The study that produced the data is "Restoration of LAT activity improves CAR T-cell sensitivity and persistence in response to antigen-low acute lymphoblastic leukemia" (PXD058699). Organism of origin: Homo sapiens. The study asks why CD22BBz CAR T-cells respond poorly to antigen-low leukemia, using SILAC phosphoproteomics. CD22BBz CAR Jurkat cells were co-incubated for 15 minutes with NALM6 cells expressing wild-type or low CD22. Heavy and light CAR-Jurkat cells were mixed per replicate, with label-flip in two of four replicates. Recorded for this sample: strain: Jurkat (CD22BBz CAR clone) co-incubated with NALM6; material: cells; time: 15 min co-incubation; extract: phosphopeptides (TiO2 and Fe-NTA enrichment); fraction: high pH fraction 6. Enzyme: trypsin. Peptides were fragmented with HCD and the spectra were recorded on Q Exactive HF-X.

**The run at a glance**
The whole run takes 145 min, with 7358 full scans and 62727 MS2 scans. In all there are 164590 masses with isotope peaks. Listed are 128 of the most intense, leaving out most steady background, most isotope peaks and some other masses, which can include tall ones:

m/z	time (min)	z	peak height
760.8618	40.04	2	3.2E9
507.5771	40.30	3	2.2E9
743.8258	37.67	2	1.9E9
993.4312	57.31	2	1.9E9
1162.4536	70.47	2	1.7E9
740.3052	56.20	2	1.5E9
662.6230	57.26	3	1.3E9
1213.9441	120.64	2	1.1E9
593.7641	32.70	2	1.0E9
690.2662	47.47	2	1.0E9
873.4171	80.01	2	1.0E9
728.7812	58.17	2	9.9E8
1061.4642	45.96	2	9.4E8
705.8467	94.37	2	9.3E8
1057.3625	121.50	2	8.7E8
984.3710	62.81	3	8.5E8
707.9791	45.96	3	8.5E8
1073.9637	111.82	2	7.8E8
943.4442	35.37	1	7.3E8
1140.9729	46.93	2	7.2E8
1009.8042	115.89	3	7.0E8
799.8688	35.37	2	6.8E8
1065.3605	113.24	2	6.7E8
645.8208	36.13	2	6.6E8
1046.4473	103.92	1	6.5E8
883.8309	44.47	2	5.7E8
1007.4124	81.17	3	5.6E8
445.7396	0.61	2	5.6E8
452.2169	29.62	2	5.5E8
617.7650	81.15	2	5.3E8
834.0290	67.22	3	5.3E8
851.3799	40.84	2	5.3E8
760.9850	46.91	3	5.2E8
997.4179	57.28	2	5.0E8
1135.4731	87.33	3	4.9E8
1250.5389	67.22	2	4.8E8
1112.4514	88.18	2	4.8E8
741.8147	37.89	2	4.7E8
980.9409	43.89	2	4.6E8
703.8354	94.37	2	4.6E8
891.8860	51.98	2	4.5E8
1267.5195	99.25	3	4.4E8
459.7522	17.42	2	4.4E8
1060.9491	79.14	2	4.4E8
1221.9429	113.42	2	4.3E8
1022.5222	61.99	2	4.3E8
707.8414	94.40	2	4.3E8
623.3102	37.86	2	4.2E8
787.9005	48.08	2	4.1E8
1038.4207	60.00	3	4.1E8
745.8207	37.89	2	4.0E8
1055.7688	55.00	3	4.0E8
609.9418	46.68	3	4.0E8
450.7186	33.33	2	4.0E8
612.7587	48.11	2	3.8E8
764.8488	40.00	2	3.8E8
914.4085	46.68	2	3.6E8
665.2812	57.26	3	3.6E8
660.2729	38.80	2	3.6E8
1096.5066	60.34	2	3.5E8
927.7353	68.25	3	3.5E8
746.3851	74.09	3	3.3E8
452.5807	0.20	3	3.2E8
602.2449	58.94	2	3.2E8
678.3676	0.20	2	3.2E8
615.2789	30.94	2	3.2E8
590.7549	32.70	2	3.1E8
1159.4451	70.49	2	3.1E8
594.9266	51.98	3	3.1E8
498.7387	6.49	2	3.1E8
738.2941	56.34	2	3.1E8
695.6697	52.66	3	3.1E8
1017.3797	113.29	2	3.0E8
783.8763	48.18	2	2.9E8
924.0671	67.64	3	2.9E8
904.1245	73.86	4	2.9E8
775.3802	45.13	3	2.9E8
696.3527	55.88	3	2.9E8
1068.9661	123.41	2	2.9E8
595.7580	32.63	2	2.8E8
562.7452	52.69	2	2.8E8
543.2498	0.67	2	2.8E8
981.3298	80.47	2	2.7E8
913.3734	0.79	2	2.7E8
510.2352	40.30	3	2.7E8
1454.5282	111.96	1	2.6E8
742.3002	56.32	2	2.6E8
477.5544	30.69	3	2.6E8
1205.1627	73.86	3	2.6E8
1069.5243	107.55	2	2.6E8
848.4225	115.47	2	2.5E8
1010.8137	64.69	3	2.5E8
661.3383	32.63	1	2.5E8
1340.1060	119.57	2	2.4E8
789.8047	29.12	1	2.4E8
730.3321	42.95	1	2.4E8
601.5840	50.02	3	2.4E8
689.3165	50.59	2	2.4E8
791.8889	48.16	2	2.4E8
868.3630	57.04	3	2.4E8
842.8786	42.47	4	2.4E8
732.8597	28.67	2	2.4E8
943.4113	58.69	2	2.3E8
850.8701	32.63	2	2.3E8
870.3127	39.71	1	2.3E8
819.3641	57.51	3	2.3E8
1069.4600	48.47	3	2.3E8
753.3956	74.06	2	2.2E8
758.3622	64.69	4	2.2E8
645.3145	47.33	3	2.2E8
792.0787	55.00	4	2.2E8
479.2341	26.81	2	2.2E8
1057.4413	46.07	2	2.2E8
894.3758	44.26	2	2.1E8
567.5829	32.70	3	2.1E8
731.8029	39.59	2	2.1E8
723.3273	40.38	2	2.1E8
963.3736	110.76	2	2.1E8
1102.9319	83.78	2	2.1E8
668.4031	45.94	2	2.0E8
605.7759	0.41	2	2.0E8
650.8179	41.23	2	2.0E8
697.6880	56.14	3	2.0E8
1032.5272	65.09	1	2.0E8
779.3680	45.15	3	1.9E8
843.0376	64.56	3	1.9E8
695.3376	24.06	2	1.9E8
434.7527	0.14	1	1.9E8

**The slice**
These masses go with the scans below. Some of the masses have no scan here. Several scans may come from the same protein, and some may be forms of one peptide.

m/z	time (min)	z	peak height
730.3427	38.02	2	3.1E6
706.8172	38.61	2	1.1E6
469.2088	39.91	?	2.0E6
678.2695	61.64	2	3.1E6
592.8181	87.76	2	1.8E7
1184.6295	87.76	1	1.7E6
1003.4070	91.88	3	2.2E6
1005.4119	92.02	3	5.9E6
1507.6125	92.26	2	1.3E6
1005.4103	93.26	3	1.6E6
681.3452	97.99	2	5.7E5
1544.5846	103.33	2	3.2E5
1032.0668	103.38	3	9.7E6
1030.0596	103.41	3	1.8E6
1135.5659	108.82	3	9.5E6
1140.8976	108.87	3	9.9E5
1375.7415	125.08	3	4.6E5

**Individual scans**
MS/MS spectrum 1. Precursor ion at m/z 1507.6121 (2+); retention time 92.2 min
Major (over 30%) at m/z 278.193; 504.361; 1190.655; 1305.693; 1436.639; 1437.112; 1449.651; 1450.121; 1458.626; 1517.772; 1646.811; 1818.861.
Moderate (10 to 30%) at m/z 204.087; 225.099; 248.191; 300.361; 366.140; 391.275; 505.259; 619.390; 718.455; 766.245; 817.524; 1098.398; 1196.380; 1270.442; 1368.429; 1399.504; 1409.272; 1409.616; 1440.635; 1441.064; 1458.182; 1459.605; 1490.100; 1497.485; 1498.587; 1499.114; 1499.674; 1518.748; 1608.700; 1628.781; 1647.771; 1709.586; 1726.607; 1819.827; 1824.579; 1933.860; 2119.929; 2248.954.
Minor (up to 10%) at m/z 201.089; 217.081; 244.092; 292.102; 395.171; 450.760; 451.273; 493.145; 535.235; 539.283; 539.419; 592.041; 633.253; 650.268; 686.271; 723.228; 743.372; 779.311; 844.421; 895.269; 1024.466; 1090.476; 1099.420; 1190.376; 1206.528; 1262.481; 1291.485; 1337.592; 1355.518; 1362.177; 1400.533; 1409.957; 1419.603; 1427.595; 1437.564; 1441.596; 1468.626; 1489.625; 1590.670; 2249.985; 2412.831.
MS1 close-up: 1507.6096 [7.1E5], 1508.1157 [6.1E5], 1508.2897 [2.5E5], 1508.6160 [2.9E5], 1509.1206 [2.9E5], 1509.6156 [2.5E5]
Matched peaks: 278.19 y2 +PR(+6), 391.28 y3 +L, 504.36 y4 +L, 619.39 y5 +D, 718.46 y6 +V, 817.52 y7 +V, 1190.66 y11, 1305.69 y12 +D, 1517.77 y14 +PD, 1646.81 y15 +E, 1818.86 y17 +GD, 1933.86 y18 +D, 2119.93 y20 +GE, 2248.95 y21 +E, 225.10 b2 +HS, 493.15 b4 +TS(ph), 766.25 b7 +GTD, 895.27 b8 +E, 1196.38 b11 +GED, 1368.43 b13 +GD, 1497.49 b14 +E, 1824.58 b17 +PDD, 1628.78 y15-18, 395.17 b4-98, 1098.40 b11-98, 1270.44 b13-98, 1399.50 b14-98, 1726.61 b17-98, 1458.63 precursor-98(2+), 1498.59 precursor-18(2+), 1499.11 precursor-17(2+), 217.08 internal TD
First choice: HSTS(ph)GTDEGEDGDEPDDGSNDVVDLLPR(+6), probability 55%; alternatively HST(ph)SGTDEGEDGDEPDDGSNDVVDLLPR(+6), probability 25%; alternatively HS(ph)TSGTDEGEDGDEPDDGSNDVVDLLPR(+6), probability 10%; alternatively HSTSGT(ph)DEGEDGDEPDDGSNDVVDLLPR(+6), probability 10%
Too few site-determining ions to place the modification firmly.

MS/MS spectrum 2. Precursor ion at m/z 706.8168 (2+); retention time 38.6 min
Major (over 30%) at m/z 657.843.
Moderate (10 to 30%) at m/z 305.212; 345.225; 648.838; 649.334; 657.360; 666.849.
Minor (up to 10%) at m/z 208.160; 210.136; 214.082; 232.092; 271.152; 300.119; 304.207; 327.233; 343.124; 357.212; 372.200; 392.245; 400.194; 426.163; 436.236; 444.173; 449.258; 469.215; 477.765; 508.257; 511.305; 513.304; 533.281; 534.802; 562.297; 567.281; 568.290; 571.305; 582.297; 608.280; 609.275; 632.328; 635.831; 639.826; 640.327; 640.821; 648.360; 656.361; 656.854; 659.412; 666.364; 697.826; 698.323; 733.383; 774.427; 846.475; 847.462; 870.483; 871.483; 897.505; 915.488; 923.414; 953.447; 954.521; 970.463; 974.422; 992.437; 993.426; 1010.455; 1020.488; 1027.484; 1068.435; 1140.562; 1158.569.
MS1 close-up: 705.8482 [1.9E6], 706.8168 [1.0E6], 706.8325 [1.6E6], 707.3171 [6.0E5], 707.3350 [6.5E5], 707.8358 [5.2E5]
Matched peaks: 208.16 y2 +GK(+4), 305.21 y3 +P, 392.25 y4 +S, 659.41 y7 +GPL, 774.43 y8 +D, 871.48 y9 +P, 436.24 y9(2+), 232.09 b3 +SGS, 954.52 y10-98, 477.77 y10-98(2+), 214.08 b3-18, 343.12 b4-18, 444.17 b5-98, 923.41 b10-98, 1010.46 b11-98
First choice: SGSET(ph)PDGPLSPGK(+4), probability 98%

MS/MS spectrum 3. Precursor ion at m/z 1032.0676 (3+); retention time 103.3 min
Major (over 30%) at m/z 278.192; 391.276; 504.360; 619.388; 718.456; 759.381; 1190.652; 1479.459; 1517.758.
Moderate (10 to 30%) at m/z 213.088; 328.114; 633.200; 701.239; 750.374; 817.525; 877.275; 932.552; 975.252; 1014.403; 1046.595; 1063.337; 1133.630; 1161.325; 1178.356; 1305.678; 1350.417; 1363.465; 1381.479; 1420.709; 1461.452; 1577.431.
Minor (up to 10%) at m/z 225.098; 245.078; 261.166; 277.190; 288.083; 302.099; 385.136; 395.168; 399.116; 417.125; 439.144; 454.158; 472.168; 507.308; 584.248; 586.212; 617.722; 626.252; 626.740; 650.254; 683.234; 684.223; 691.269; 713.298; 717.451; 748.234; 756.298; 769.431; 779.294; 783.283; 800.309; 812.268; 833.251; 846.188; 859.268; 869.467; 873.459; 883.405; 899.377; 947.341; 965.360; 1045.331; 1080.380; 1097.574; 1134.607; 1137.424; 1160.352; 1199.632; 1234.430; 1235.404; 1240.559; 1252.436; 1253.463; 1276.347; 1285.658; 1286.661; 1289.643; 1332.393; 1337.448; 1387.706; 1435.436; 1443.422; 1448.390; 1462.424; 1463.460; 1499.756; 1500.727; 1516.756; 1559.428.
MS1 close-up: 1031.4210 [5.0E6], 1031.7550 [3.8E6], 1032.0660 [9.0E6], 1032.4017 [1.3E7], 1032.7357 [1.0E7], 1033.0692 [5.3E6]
Matched peaks: 278.19 y2 +PR(+6), 391.28 y3 +L, 504.36 y4 +L, 619.39 y5 +D, 718.46 y6 +V, 817.53 y7 +V, 932.55 y8 +D, 1046.60 y9 +N, 1133.63 y10 +S, 1190.65 y11 +G, 1305.68 y12 +D, 1420.71 y13 +D, 1517.76 y14 +P, 759.38 y14(2+), 225.10 b2 +HS, 975.25 b8, 1161.33 b10 +GE, 1276.35 b11 +D, 1448.39 b13 +GD, 1577.43 b14 +E, 261.17 y2-17, 1499.76 y14-18, 1500.73 y14-17, 750.37 y14-18(2+), 395.17 b4-98, 633.20 b6-98, 748.23 b7-98, 877.28 b8-98, 439.14 b8-98(2+), 1063.34 b10-98, 1178.36 b11-98, 1350.42 b13-98, 1479.46 b14-98, 1559.43 b14-18, 213.09 internal PD, 245.08 internal DE, 288.08 internal DGD, 302.10 internal DEG, 328.11 internal PDD, 385.14 internal PDDG, 417.13 internal EDGD, 472.17 internal PDDGS, 586.21 internal PDDGSN
First choice: HSTS(ph)GT(ph)DEGEDGDEPDDGSNDVVDLLPR(+6), probability 50%; alternatively HST(ph)SGT(ph)DEGEDGDEPDDGSNDVVDLLPR(+6), probability 25%; alternatively HST(ph)S(ph)GTDEGEDGDEPDDGSNDVVDLLPR(+6), probability 10%; alternatively HS(ph)TSGT(ph)DEGEDGDEPDDGSNDVVDLLPR(+6), probability 5%
Too few site-determining ions to place the modification firmly.

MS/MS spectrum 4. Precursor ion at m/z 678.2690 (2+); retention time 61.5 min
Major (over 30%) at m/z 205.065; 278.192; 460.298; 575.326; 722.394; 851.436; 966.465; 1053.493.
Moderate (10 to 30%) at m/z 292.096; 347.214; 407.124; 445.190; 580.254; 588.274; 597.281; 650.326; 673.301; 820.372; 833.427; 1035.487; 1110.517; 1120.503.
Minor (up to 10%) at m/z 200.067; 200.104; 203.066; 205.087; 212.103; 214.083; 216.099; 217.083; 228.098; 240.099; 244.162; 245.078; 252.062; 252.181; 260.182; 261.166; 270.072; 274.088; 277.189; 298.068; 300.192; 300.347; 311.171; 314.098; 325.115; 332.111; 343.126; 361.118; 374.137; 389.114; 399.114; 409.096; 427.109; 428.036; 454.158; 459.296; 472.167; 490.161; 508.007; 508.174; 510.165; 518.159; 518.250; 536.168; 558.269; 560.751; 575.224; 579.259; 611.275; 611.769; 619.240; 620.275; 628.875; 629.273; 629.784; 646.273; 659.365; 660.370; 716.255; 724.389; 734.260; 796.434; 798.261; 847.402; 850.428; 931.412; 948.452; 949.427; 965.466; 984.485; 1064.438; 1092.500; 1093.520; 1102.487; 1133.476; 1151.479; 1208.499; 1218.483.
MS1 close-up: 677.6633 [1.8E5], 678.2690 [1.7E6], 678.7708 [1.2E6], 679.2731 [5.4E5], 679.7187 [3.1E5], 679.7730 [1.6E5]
Matched peaks: 278.19 y2 +PR(+6), 445.19 y3 +S(ph), 558.27 y4 +I, 673.30 y5 +D, 820.37 y6 +F, 949.43 y7 +E, 1064.44 y8 +D, 1151.48 y9 +S, 1208.50 y10 +G, 205.07 b2 +M(ox)G, 292.10 b3 +S, 407.12 b4 +D, 536.17 b5 +E, 798.26 b7 +FD, 260.18 y2-18, 261.17 y2-17, 347.21 y3-98, 460.30 y4-98, 575.33 y5-98, 722.39 y6-98, 851.44 y7-98, 931.41 y7-18, 966.47 y8-98, 1053.49 y9-98, 1133.48 y9-18, 1110.52 y10-98, 228.10 b3-64, 274.09 b3-18, 343.13 b4-64, 389.11 b4-18, 472.17 b5-64, 518.16 b5-18, 619.24 b6-64, 734.26 b7-64, 508.17 a5, 629.27 precursor-98(2+), 646.27 precursor-64(2+), 203.07 internal SD, 217.08 internal DE-28, 245.08 internal DE, 314.10 internal SDE-18, 332.11 internal SDE
First choice: M(ox)GSDEFDIS(ph)PR(+6), probability 99%

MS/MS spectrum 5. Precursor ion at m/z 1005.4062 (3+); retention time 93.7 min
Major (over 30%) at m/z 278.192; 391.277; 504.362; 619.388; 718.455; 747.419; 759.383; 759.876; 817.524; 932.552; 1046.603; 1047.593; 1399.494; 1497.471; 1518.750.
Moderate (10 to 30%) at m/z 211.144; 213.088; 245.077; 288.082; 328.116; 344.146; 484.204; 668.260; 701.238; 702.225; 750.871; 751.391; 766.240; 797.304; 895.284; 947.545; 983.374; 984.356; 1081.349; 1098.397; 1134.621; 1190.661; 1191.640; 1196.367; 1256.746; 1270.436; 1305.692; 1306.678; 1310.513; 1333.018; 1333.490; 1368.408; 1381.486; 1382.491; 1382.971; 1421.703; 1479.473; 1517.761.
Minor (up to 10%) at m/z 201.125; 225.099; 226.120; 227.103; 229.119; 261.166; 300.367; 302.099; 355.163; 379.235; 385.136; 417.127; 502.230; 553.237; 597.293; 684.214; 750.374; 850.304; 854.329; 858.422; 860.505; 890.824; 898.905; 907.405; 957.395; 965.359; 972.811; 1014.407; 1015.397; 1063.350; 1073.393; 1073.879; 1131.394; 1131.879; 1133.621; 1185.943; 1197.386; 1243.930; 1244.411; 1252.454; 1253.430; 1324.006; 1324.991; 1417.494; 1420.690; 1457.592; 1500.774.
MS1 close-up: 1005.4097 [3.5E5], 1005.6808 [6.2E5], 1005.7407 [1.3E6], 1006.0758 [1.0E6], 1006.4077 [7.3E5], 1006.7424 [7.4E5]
Matched peaks: 278.19 y2 +PR(+6), 391.28 y3 +L, 504.36 y4 +L, 619.39 y5 +D, 718.46 y6 +V, 817.52 y7 +V, 932.55 y8 +D, 1046.60 y9 +N, 1133.62 y10 +S, 1190.66 y11 +G, 1305.69 y12 +D, 1420.69 y13 +D, 1517.76 y14 +P, 759.38 y14(2+), 225.10 b2 +HS, 766.24 b7, 895.28 b8 +E, 1081.35 b10 +GE, 1196.37 b11 +D, 1497.47 b14 +GDE, 261.17 y2-17, 750.37 y14-18(2+), 750.87 y14-17(2+), 553.24 b6-98, 668.26 b7-98, 797.30 b8-98, 854.33 b9-98, 983.37 b10-98, 1063.35 b10-18, 1098.40 b11-98, 1270.44 b13-98, 1399.49 b14-98, 1479.47 b14-18, 201.13 internal DL-28, 211.14 internal LP, 213.09 internal PD, 227.10 internal EP, 229.12 internal DL, 245.08 internal DE, 288.08 internal DGD, 302.10 internal DEG, 328.12 internal PDD, 385.14 internal PDDG, 417.13 internal EDGD
First choice: HSTS(ph)GTDEGEDGDEPDDGSNDVVDLLPR(+6), probability 50%; alternatively HST(ph)SGTDEGEDGDEPDDGSNDVVDLLPR(+6), probability 30%; alternatively HSTSGT(ph)DEGEDGDEPDDGSNDVVDLLPR(+6), probability 10%; alternatively HS(ph)TSGTDEGEDGDEPDDGSNDVVDLLPR(+6), probability 10%
Too few site-determining ions to place the modification firmly.

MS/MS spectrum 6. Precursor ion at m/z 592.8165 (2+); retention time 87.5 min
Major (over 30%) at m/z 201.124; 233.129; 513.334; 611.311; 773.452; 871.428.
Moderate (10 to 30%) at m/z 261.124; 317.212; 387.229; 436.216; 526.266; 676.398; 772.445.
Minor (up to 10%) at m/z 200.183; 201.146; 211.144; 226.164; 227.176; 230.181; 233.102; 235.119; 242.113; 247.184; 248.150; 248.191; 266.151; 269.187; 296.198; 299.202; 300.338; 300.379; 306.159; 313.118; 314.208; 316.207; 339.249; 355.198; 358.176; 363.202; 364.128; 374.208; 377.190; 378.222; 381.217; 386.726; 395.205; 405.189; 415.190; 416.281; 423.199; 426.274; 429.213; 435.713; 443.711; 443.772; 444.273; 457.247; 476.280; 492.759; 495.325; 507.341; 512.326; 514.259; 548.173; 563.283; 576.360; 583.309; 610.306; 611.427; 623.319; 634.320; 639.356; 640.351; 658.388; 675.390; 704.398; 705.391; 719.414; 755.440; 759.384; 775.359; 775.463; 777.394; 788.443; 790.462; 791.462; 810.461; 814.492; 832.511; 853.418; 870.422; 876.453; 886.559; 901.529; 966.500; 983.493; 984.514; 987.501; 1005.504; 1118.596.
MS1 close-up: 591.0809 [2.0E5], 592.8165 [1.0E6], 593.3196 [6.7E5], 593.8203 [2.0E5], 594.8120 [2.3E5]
Matched peaks: 248.19 y2 +PK(+4), 415.19 y3 +S(ph), 514.26 y4 +V, 611.31 y5 +P, 306.16 y5(2+), 871.43 y7 +PY, 436.22 y7(2+), 984.51 y8 +L, 492.76 y8(2+), 201.12 b2 +SI, 314.21 b3 +L, 230.18 y2-18, 317.21 y3-98, 416.28 y4-98, 513.33 y5-98, 676.40 y6-98, 773.45 y7-98, 853.42 y7-18, 387.23 y7-98(2+), 966.50 y8-18, 443.77 y8-98(2+), 296.20 b3-18, 211.14 internal LP, 227.18 internal IL, 233.13 internal PY-28, 261.12 internal PY, 358.18 internal PYP, 364.13 internal PVS(ph), 374.21 internal LPY, 457.25 internal PYPV
First choice: SILPYPVS(ph)PK(+4), probability 99%

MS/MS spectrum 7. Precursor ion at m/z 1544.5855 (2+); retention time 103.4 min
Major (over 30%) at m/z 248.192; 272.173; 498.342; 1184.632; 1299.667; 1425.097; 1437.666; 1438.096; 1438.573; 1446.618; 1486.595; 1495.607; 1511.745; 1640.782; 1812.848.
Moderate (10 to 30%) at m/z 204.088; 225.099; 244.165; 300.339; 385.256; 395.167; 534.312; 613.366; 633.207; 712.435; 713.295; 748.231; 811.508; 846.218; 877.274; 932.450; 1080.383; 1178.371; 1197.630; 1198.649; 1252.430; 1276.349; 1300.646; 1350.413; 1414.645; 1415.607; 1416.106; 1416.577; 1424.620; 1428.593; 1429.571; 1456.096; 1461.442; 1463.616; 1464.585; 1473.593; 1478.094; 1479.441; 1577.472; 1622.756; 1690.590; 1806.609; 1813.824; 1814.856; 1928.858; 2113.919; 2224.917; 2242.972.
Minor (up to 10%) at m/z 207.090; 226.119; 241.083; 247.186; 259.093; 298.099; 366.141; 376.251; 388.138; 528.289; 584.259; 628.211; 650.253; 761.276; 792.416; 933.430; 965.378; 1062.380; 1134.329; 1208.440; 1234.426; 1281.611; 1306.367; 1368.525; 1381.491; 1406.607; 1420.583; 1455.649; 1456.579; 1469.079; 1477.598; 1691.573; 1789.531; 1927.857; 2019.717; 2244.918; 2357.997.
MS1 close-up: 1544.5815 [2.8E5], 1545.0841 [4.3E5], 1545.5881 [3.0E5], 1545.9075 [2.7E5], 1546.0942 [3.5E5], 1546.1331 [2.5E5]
Matched peaks: 272.17 y2 +PR, 385.26 y3 +L, 498.34 y4 +L, 613.37 y5 +D, 712.44 y6 +V, 811.51 y7 +V, 1184.63 y11, 1299.67 y12 +D, 1511.75 y14 +PD, 1640.78 y15 +E, 1812.85 y17 +GD, 1927.86 y18 +D, 2113.92 y20 +GE, 2242.97 y21 +E, 2358.00 y22 +D, 225.10 b2 +HS, 846.22 b7, 1276.35 b11, 1789.53 b16, 1622.76 y15-18, 207.09 b2-18, 395.17 b4-98, 633.21 b6-98, 748.23 b7-98, 877.27 b8-98, 1178.37 b11-98, 1350.41 b13-98, 1479.44 b14-98, 1495.61 precursor-98(2+), 1928.86 y18 iso1
First choice: HSTS(ph)GT(ph)DEGEDGDEPDDGSNDVVDLLPR, probability 45%; alternatively HST(ph)SGT(ph)DEGEDGDEPDDGSNDVVDLLPR, probability 20%; alternatively HST(ph)S(ph)GTDEGEDGDEPDDGSNDVVDLLPR, probability 15%; alternatively HS(ph)TSGT(ph)DEGEDGDEPDDGSNDVVDLLPR, probability 5%
Too few site-determining ions to place the modification firmly.

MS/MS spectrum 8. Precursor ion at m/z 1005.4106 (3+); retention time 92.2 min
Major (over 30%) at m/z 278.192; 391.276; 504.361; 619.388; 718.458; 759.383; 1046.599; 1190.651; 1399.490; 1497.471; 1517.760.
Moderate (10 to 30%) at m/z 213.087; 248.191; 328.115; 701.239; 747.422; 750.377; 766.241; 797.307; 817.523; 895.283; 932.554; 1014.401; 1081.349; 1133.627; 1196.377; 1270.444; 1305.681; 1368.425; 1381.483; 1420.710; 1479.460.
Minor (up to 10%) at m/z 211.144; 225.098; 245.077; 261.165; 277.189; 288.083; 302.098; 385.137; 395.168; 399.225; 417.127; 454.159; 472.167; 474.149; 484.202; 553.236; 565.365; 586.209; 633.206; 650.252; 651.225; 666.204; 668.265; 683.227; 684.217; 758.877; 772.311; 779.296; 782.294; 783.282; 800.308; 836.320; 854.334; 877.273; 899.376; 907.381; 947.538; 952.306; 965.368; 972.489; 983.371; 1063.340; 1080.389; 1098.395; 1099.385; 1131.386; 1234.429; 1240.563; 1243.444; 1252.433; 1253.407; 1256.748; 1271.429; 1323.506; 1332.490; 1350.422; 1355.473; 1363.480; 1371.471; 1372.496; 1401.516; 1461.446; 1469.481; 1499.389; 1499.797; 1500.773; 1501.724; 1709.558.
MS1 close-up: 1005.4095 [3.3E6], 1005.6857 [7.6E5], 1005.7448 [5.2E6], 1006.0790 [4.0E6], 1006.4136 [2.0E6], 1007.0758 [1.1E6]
Matched peaks: 278.19 y2 +PR(+6), 391.28 y3 +L, 504.36 y4 +L, 619.39 y5 +D, 718.46 y6 +V, 817.52 y7 +V, 932.55 y8 +D, 1046.60 y9 +N, 1133.63 y10 +S, 1190.65 y11 +G, 1305.68 y12 +D, 1420.71 y13 +D, 1517.76 y14 +P, 759.38 y14(2+), 225.10 b2 +HS, 766.24 b7, 895.28 b8 +E, 952.31 b9 +G, 1081.35 b10 +E, 1196.38 b11 +D, 1253.41 b12 +G, 1368.43 b13 +D, 1497.47 b14 +E, 1709.56 b16 +PD, 261.17 y2-17, 750.38 y14-18(2+), 395.17 b4-98, 553.24 b6-98, 633.21 b6-18, 668.27 b7-98, 797.31 b8-98, 877.27 b8-18, 854.33 b9-98, 983.37 b10-98, 1063.34 b10-18, 1098.40 b11-98, 1270.44 b13-98, 1350.42 b13-18, 1399.49 b14-98, 1479.46 b14-18, 1469.48 a14, 211.14 internal LP, 213.09 internal PD, 245.08 internal DE, 288.08 internal DGD, 302.10 internal DEG, 328.12 internal PDD, 385.14 internal PDDG, 417.13 internal EDGD, 472.17 internal PDDGS, 586.21 internal PDDGSN
First choice: HSTS(ph)GTDEGEDGDEPDDGSNDVVDLLPR(+6), probability 55%; alternatively HST(ph)SGTDEGEDGDEPDDGSNDVVDLLPR(+6), probability 30%; alternatively HS(ph)TSGTDEGEDGDEPDDGSNDVVDLLPR(+6), probability 5%
Too few site-determining ions to place the modification firmly.

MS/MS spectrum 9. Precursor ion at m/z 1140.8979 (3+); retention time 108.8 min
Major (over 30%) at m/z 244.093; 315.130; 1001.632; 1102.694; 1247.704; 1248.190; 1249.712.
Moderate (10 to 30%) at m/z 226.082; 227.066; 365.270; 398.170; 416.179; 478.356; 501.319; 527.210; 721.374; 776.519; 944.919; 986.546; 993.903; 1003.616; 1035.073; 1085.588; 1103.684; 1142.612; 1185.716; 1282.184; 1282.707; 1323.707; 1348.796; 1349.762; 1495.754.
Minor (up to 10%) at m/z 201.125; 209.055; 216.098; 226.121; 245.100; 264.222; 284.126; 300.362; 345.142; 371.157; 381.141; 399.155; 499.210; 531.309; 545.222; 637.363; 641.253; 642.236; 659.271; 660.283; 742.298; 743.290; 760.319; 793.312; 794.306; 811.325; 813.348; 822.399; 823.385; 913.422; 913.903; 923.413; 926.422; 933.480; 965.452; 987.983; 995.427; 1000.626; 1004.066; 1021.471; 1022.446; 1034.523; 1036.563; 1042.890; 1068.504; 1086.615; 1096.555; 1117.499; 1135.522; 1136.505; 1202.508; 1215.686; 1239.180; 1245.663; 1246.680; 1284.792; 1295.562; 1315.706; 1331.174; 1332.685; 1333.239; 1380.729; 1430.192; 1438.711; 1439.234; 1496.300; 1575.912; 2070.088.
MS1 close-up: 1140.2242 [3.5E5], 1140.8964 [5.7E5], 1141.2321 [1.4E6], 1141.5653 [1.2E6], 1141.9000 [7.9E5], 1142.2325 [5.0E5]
Matched peaks: 264.22 y2 +LK(+4), 365.27 y3 +T, 478.36 y4 +L, 776.52 y7 +GQL, 1001.63 y9 +PQ, 501.32 y9(2+), 1249.71 y11 +M(ox)T, 1348.80 y12 +V, 1575.91 y14 +NL, 986.55 y18(2+), 1035.07 y19(2+) +P, 1085.59 y20(2+) +T, 1142.61 y21(2+) +N, 1331.17 y24(2+) +S(ph)PL, 244.09 b2 +DQ, 315.13 b3 +A, 416.18 b4 +T, 545.22 b5 +E, 659.27 b6 +N, 760.32 b7 +T, 1185.72 y11-64, 1284.79 y12-64, 1239.18 y23-17(2+), 1282.18 y24-98(2+), 226.08 b2-18, 227.07 b2-17, 398.17 b4-18, 399.16 b4-17, 527.21 b5-18, 641.25 b6-18, 642.24 b6-17, 742.30 b7-18, 743.29 b7-17, 216.10 a2, 226.12 internal PQ, 345.14 internal TEN
First choice: DQATENTS(ph)PLNTPHTSANLVM(ox)TPQGQLLTLK(+4), probability 99%

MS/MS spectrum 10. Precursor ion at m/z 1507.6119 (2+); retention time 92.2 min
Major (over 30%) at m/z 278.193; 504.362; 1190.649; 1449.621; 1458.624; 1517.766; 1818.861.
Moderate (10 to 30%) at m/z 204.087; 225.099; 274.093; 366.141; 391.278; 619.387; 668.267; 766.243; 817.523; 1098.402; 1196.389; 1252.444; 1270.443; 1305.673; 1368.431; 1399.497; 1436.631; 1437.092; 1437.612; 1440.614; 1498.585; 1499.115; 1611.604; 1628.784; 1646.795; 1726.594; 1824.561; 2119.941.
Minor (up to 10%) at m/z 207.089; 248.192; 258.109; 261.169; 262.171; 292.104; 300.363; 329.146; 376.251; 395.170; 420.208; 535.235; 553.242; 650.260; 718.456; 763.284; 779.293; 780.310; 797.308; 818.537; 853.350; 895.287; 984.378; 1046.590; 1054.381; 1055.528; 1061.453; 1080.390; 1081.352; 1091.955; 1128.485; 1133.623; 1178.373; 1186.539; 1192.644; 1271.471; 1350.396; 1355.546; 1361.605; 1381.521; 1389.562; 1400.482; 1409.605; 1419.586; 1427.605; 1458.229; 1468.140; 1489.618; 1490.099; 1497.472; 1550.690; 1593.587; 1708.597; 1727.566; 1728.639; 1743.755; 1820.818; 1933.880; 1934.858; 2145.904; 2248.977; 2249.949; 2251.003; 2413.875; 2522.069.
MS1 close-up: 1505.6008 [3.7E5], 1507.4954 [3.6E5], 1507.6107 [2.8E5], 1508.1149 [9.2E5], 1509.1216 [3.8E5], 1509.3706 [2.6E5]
Matched peaks: 278.19 y2 +PR(+6), 391.28 y3 +L, 504.36 y4 +L, 619.39 y5 +D, 718.46 y6 +V, 817.52 y7 +V, 1046.59 y9 +ND, 1133.62 y10 +S, 1190.65 y11 +G, 1305.67 y12 +D, 1517.77 y14 +PD, 1646.80 y15 +E, 1818.86 y17 +GD, 1933.88 y18 +D, 2119.94 y20 +GE, 2248.98 y21 +E, 2522.07 y24 +GTD, 225.10 b2 +HS, 766.24 b7, 895.29 b8 +E, 1081.35 b10 +GE, 1196.39 b11 +D, 1368.43 b13 +GD, 1497.47 b14 +E, 1824.56 b17 +PDD, 261.17 y2-17, 1628.78 y15-18, 207.09 b2-18, 395.17 b4-98, 553.24 b6-98, 668.27 b7-98, 797.31 b8-98, 1098.40 b11-98, 1178.37 b11-18, 1270.44 b13-98, 1350.40 b13-18, 1399.50 b14-98, 1726.59 b17-98, 1458.62 precursor-98(2+), 1498.59 precursor-18(2+), 1499.12 precursor-17(2+), 329.15 internal NDV
First choice: HSTS(ph)GTDEGEDGDEPDDGSNDVVDLLPR(+6), probability 55%; alternatively HST(ph)SGTDEGEDGDEPDDGSNDVVDLLPR(+6), probability 30%; alternatively HS(ph)TSGTDEGEDGDEPDDGSNDVVDLLPR(+6), probability 10%
Too few site-determining ions to place the modification firmly.

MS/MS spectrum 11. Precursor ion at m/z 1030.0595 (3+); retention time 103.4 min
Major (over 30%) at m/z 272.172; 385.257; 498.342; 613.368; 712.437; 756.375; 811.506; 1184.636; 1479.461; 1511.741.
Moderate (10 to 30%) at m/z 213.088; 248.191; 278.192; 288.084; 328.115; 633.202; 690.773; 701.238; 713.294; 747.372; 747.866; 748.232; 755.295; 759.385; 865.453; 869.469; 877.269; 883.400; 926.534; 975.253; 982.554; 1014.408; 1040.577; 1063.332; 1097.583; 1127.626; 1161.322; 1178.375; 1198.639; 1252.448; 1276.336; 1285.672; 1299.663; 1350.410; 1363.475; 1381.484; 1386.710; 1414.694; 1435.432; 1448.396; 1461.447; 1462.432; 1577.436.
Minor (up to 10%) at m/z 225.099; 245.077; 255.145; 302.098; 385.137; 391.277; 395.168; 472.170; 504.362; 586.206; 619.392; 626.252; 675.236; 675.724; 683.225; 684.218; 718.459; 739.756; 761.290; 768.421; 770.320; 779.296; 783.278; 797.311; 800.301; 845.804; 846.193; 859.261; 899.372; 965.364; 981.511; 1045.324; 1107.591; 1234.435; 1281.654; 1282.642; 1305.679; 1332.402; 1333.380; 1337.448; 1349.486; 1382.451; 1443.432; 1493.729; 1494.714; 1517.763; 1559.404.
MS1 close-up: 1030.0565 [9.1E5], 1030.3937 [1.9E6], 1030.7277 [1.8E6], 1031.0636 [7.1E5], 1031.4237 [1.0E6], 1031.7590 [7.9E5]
Matched peaks: 272.17 y2 +PR, 385.26 y3 +L, 498.34 y4 +L, 613.37 y5 +D, 712.44 y6 +V, 811.51 y7 +V, 926.53 y8 +D, 1040.58 y9 +N, 1184.64 y11 +GS, 1299.66 y12 +D, 1414.69 y13 +D, 1511.74 y14 +P, 756.38 y14(2+), 225.10 b2 +HS, 975.25 b8, 1161.32 b10 +GE, 1276.34 b11 +D, 1333.38 b12 +G, 1448.40 b13 +D, 1577.44 b14 +E, 255.15 y2-17, 1281.65 y12-18, 1282.64 y12-17, 1493.73 y14-18, 1494.71 y14-17, 747.37 y14-18(2+), 747.87 y14-17(2+), 395.17 b4-98, 633.20 b6-98, 748.23 b7-98, 877.27 b8-98, 1063.33 b10-98, 1178.38 b11-98, 1350.41 b13-98, 1479.46 b14-98, 213.09 internal PD, 245.08 internal DE, 288.08 internal DGD, 302.10 internal DEG, 328.12 internal PDD, 385.14 internal PDDG, 472.17 internal PDDGS
First choice: HSTS(ph)GT(ph)DEGEDGDEPDDGSNDVVDLLPR, probability 45%; alternatively HST(ph)SGT(ph)DEGEDGDEPDDGSNDVVDLLPR, probability 25%; alternatively HST(ph)S(ph)GTDEGEDGDEPDDGSNDVVDLLPR, probability 15%; alternatively HS(ph)TSGT(ph)DEGEDGDEPDDGSNDVVDLLPR, probability 10%
Too few site-determining ions to place the modification firmly.

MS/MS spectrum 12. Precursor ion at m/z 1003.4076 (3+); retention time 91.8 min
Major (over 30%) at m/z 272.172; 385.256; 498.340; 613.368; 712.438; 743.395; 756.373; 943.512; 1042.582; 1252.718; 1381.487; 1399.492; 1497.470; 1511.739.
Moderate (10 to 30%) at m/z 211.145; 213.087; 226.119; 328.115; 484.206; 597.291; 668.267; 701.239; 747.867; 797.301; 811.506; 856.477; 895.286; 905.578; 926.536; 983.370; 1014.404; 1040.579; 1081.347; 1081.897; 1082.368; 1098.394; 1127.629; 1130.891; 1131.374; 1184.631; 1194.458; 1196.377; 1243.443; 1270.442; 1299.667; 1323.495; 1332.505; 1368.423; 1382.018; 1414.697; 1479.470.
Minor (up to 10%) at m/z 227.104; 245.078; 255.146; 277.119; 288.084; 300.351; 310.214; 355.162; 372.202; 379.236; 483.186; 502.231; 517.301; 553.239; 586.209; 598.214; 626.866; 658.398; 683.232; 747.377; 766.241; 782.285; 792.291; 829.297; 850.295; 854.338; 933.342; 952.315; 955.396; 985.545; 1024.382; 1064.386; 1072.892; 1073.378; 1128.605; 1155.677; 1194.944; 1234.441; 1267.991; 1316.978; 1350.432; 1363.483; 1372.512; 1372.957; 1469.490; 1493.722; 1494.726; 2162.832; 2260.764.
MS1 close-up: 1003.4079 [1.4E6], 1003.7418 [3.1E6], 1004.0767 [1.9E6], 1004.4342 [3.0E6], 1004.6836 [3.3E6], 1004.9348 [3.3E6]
Matched peaks: 272.17 y2 +PR, 385.26 y3 +L, 498.34 y4 +L, 613.37 y5 +D, 712.44 y6 +V, 811.51 y7 +V, 926.54 y8 +D, 1040.58 y9 +N, 1184.63 y11 +GS, 1299.67 y12 +D, 1414.70 y13 +D, 1511.74 y14 +P, 756.37 y14(2+), 766.24 b7, 895.29 b8 +E, 952.32 b9 +G, 1081.35 b10 +E, 1196.38 b11 +D, 1368.42 b13 +GD, 1497.47 b14 +E, 255.15 y2-17, 1493.72 y14-18, 1494.73 y14-17, 747.38 y14-18(2+), 747.87 y14-17(2+), 553.24 b6-98, 277.12 b6-98(2+), 668.27 b7-98, 797.30 b8-98, 854.34 b9-98, 983.37 b10-98, 1098.39 b11-98, 1270.44 b13-98, 1350.43 b13-18, 1399.49 b14-98, 1479.47 b14-18, 211.15 internal LP, 213.09 internal PD, 227.10 internal EP, 245.08 internal DE, 288.08 internal DGD, 328.12 internal PDD, 586.21 internal PDDGSN
First choice: HS(ph)TSGTDEGEDGDEPDDGSNDVVDLLPR, probability 45%; alternatively HSTS(ph)GTDEGEDGDEPDDGSNDVVDLLPR, probability 35%; alternatively HST(ph)SGTDEGEDGDEPDDGSNDVVDLLPR, probability 15%; alternatively HSTSGT(ph)DEGEDGDEPDDGSNDVVDLLPR, probability 5%
Too few site-determining ions to place the modification firmly.

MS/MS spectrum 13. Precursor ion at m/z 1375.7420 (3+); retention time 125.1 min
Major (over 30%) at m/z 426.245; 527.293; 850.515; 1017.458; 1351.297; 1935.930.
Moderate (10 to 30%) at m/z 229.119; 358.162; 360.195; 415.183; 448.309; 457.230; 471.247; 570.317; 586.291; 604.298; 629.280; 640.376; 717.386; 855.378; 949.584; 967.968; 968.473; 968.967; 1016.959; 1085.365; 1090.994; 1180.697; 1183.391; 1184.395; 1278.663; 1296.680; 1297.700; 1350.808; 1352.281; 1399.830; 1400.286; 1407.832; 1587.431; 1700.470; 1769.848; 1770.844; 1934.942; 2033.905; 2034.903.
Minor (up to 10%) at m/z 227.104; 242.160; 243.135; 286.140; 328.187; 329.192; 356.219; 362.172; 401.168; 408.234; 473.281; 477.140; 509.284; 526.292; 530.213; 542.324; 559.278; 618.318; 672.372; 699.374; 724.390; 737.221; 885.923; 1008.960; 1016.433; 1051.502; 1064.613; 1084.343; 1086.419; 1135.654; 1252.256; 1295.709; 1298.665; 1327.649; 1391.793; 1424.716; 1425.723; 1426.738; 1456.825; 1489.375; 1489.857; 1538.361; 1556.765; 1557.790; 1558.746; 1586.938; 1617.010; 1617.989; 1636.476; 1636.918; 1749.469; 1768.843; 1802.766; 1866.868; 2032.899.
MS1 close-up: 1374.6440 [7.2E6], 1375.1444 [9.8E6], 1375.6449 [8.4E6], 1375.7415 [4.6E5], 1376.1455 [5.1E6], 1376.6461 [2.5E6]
Matched peaks: 448.31 y4, 1278.66 y11, 1700.47 y30(2+), 229.12 b2 +VE, 286.14 b3 +G, 415.18 b4 +E, 629.28 b6 +VD, 855.38 b8 +PE, 1051.50 b10 +PV, 1327.65 b12 +YI, 1424.72 b13 +P, 542.32 y10-98(2+), 1180.70 y11-98, 1617.01 y15-98, 1350.81 y25-98(2+), 1586.94 y29-98(2+), 1425.72 b13 iso1, 1426.74 b13 iso2, 1587.43 y29-98(2+) iso1
First choice: VEGEVDPEPVYIPTPSVIEPMK(+4)PLLLPQPEVLS(ph)PTVK(+4), probability 90%

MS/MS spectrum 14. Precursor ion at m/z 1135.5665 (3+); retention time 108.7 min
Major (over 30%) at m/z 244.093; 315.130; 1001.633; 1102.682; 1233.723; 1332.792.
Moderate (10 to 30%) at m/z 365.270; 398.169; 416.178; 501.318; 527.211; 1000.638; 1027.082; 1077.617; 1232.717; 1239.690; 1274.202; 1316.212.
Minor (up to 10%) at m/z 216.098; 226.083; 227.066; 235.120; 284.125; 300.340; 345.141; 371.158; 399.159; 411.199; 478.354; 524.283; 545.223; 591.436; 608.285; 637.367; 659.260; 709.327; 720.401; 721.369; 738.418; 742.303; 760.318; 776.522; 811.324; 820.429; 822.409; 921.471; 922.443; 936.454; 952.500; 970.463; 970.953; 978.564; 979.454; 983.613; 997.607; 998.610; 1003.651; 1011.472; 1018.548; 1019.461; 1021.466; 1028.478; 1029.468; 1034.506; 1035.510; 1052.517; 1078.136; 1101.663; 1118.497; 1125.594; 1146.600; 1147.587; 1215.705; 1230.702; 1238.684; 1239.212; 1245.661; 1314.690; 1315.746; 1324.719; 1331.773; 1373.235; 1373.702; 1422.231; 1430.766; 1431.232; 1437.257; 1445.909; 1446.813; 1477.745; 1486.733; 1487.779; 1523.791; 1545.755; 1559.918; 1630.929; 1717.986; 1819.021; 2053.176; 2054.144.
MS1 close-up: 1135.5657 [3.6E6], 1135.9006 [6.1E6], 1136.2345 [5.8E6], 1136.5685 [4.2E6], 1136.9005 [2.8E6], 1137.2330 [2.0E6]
Against scan 9, this peptide measures about 15.99 Da lighter. Recurring here: that scan's b5, b6, b7, y3, y4, y7, y9 and y9(2+). Shifted by that mass, divided by the ion's charge: scan 9's y11 to 1233.72, y12 to 1332.79, y14 to 1559.92, y18(2+) to 978.56, y19(2+) to 1027.08.
Matched peaks: 365.27 y3 +TLK(+4), 478.35 y4 +L, 591.44 y5 +L, 776.52 y7 +GQ, 1001.63 y9 +PQ, 501.32 y9(2+), 1102.68 y10 +T, 1233.72 y11 +M, 1332.79 y12 +V, 1559.92 y14 +NL, 1630.93 y15 +A, 1717.99 y16 +S, 1819.02 y17 +T, 978.56 y18(2+) +H, 2053.18 y19 +P, 1027.08 y19(2+), 1077.62 y20(2+) +T, 1239.69 y23(2+) +PLN, 1373.70 y25(2+) +TS(ph), 244.09 b2 +DQ, 315.13 b3 +A, 416.18 b4 +T, 545.22 b5 +E, 659.26 b6 +N, 760.32 b7 +T, 983.61 y9-18, 1215.71 y11-18, 1315.75 y12-17, 1018.55 y19-17(2+), 1230.70 y23-18(2+), 1274.20 y24-98(2+), 1314.69 y24-17(2+), 1324.72 y25-98(2+), 1422.23 y26-17(2+), 1486.73 y27-17(2+), 226.08 b2-18, 227.07 b2-17, 398.17 b4-18, 399.16 b4-17, 527.21 b5-18, 742.30 b7-18, 216.10 a2, 235.12 internal PH, 345.14 internal TEN, 411.20 internal PQGQ, 524.28 internal PQGQL, 608.29 internal PHTSAN, 637.37 internal PQGQLL
First choice: DQATENTS(ph)PLNTPHTSANLVMTPQGQLLTLK(+4), probability 98%

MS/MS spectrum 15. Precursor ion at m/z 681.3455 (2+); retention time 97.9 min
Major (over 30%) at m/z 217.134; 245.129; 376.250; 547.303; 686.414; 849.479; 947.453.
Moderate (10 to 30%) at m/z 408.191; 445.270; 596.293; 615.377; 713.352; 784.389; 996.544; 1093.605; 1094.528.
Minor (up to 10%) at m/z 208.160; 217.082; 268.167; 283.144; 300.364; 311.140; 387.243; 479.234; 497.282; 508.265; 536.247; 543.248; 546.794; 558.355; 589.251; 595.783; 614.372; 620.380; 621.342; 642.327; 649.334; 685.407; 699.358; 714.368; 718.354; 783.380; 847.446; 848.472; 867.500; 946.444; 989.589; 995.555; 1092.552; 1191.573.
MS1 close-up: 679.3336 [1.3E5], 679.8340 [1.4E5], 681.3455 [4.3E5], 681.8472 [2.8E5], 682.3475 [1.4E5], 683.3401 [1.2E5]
Matched peaks: 208.16 y2 +GK(+4), 376.25 y4 +PA, 543.25 y5 +S(ph), 713.35 y7 +GL, 784.39 y8 +A, 947.45 y9 +Y, 1094.53 y10 +F, 1191.57 y11 +P, 596.29 y11(2+), 268.17 b3 +GLP, 649.33 b6 +FYA, 445.27 y5-98, 558.36 y6-98, 615.38 y7-98, 686.41 y8-98, 849.48 y9-98, 996.54 y10-98, 1093.61 y11-98, 547.30 y11-98(2+), 621.34 a6, 217.13 internal PF-28, 245.13 internal PF, 283.14 internal FY-28, 311.14 internal FY, 408.19 internal PFY, 536.25 internal PFYAG
First choice: GLPFYAGLS(ph)PAGK(+4), probability 99%

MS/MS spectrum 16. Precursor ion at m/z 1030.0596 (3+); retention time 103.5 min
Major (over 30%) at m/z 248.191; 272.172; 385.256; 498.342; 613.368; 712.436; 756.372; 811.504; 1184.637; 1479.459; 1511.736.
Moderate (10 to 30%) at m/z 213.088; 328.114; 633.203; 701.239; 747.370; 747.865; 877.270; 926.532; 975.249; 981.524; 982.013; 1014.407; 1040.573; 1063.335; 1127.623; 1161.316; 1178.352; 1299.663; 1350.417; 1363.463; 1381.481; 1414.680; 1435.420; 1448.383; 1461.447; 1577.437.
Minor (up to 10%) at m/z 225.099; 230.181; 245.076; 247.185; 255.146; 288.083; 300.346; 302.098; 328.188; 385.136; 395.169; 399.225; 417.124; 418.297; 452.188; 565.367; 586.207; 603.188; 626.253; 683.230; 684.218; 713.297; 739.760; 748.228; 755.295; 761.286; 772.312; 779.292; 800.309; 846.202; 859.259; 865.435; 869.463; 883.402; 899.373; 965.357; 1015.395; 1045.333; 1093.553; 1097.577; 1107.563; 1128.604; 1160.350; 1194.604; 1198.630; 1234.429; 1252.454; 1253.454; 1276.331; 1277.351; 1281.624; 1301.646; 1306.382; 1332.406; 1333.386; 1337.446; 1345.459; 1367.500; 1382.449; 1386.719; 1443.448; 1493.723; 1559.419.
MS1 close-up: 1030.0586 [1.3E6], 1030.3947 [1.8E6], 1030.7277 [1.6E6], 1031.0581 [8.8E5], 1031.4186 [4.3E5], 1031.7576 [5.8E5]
Matched peaks: 272.17 y2 +PR, 385.26 y3 +L, 498.34 y4 +L, 613.37 y5 +D, 712.44 y6 +V, 811.50 y7 +V, 926.53 y8 +D, 1040.57 y9 +N, 1184.64 y11 +GS, 1299.66 y12 +D, 1414.68 y13 +D, 1511.74 y14 +P, 756.37 y14(2+), 225.10 b2 +HS, 846.20 b7, 975.25 b8 +E, 1161.32 b10 +GE, 1276.33 b11 +D, 1448.38 b13 +GD, 1577.44 b14 +E, 255.15 y2-17, 1493.72 y14-18, 747.37 y14-18(2+), 747.87 y14-17(2+), 395.17 b4-98, 452.19 b5-98, 633.20 b6-98, 748.23 b7-98, 877.27 b8-98, 1063.34 b10-98, 1178.35 b11-98, 1350.42 b13-98, 1479.46 b14-98, 1559.42 b14-18, 213.09 internal PD, 245.08 internal DE, 288.08 internal DGD, 302.10 internal DEG, 328.11 internal PDD, 328.19 internal VDL, 385.14 internal PDDG, 417.12 internal EDGD, 586.21 internal PDDGSN
First choice: HSTS(ph)GT(ph)DEGEDGDEPDDGSNDVVDLLPR, probability 50%; alternatively HST(ph)SGT(ph)DEGEDGDEPDDGSNDVVDLLPR, probability 20%; alternatively HS(ph)TSGT(ph)DEGEDGDEPDDGSNDVVDLLPR, probability 15%; alternatively HST(ph)S(ph)GTDEGEDGDEPDDGSNDVVDLLPR, probability 5%
Too few site-determining ions to place the modification firmly.

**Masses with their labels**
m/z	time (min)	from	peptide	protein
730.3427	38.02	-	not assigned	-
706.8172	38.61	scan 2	SGSET(ph)PDGPLSPGK(+4)	MGA
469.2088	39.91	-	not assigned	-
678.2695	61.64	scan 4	M(ox)GSDEFDIS(ph)PR(+6)	MGA
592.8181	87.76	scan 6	SILPYPVS(ph)PK(+4)	MGA
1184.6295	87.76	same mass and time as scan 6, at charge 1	SILPYPVS(ph)PK(+4)	MGA
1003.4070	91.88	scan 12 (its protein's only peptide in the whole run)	HS(ph)TSGTDEGEDGDEPDDGSNDVVDLLPR (site uncertain)	CKAP5 (rests on one peptide)
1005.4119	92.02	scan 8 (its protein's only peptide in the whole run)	HSTS(ph)GTDEGEDGDEPDDGSNDVVDLLPR(+6) (site uncertain)	CKAP5 (rests on one peptide)
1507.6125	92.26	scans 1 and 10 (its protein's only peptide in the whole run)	HSTS(ph)GTDEGEDGDEPDDGSNDVVDLLPR(+6) (site uncertain)	CKAP5 (rests on one peptide)
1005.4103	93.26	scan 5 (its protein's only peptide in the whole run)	HSTS(ph)GTDEGEDGDEPDDGSNDVVDLLPR(+6) (site uncertain)	CKAP5 (rests on one peptide)
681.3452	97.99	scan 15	GLPFYAGLS(ph)PAGK(+4)	MGA
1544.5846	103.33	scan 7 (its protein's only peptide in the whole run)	HSTS(ph)GT(ph)DEGEDGDEPDDGSNDVVDLLPR (site uncertain)	CKAP5 (rests on one peptide)
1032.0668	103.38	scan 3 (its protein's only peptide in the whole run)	HSTS(ph)GT(ph)DEGEDGDEPDDGSNDVVDLLPR(+6) (site uncertain)	CKAP5 (rests on one peptide)
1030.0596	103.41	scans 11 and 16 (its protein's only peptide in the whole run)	HSTS(ph)GT(ph)DEGEDGDEPDDGSNDVVDLLPR (site uncertain)	CKAP5 (rests on one peptide)
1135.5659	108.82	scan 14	DQATENTS(ph)PLNTPHTSANLVMTPQGQLLTLK(+4)	MGA
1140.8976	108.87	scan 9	DQATENTS(ph)PLNTPHTSANLVM(ox)TPQGQLLTLK(+4)	MGA
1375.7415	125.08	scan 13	VEGEVDPEPVYIPTPSVIEPMK(+4)PLLLPQPEVLS(ph)PTVK(+4)	MGA

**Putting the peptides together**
- Scans 2, 4, 6, 9, 13, 14 and 15: 6 peptides of MAX gene-associated protein (MGA, Q8IWI9). These scans cover residues 917-926, 1163-1199, 1412-1425, 1449-1461, 2533-2543 and 2578-2608 of its 3065 residues.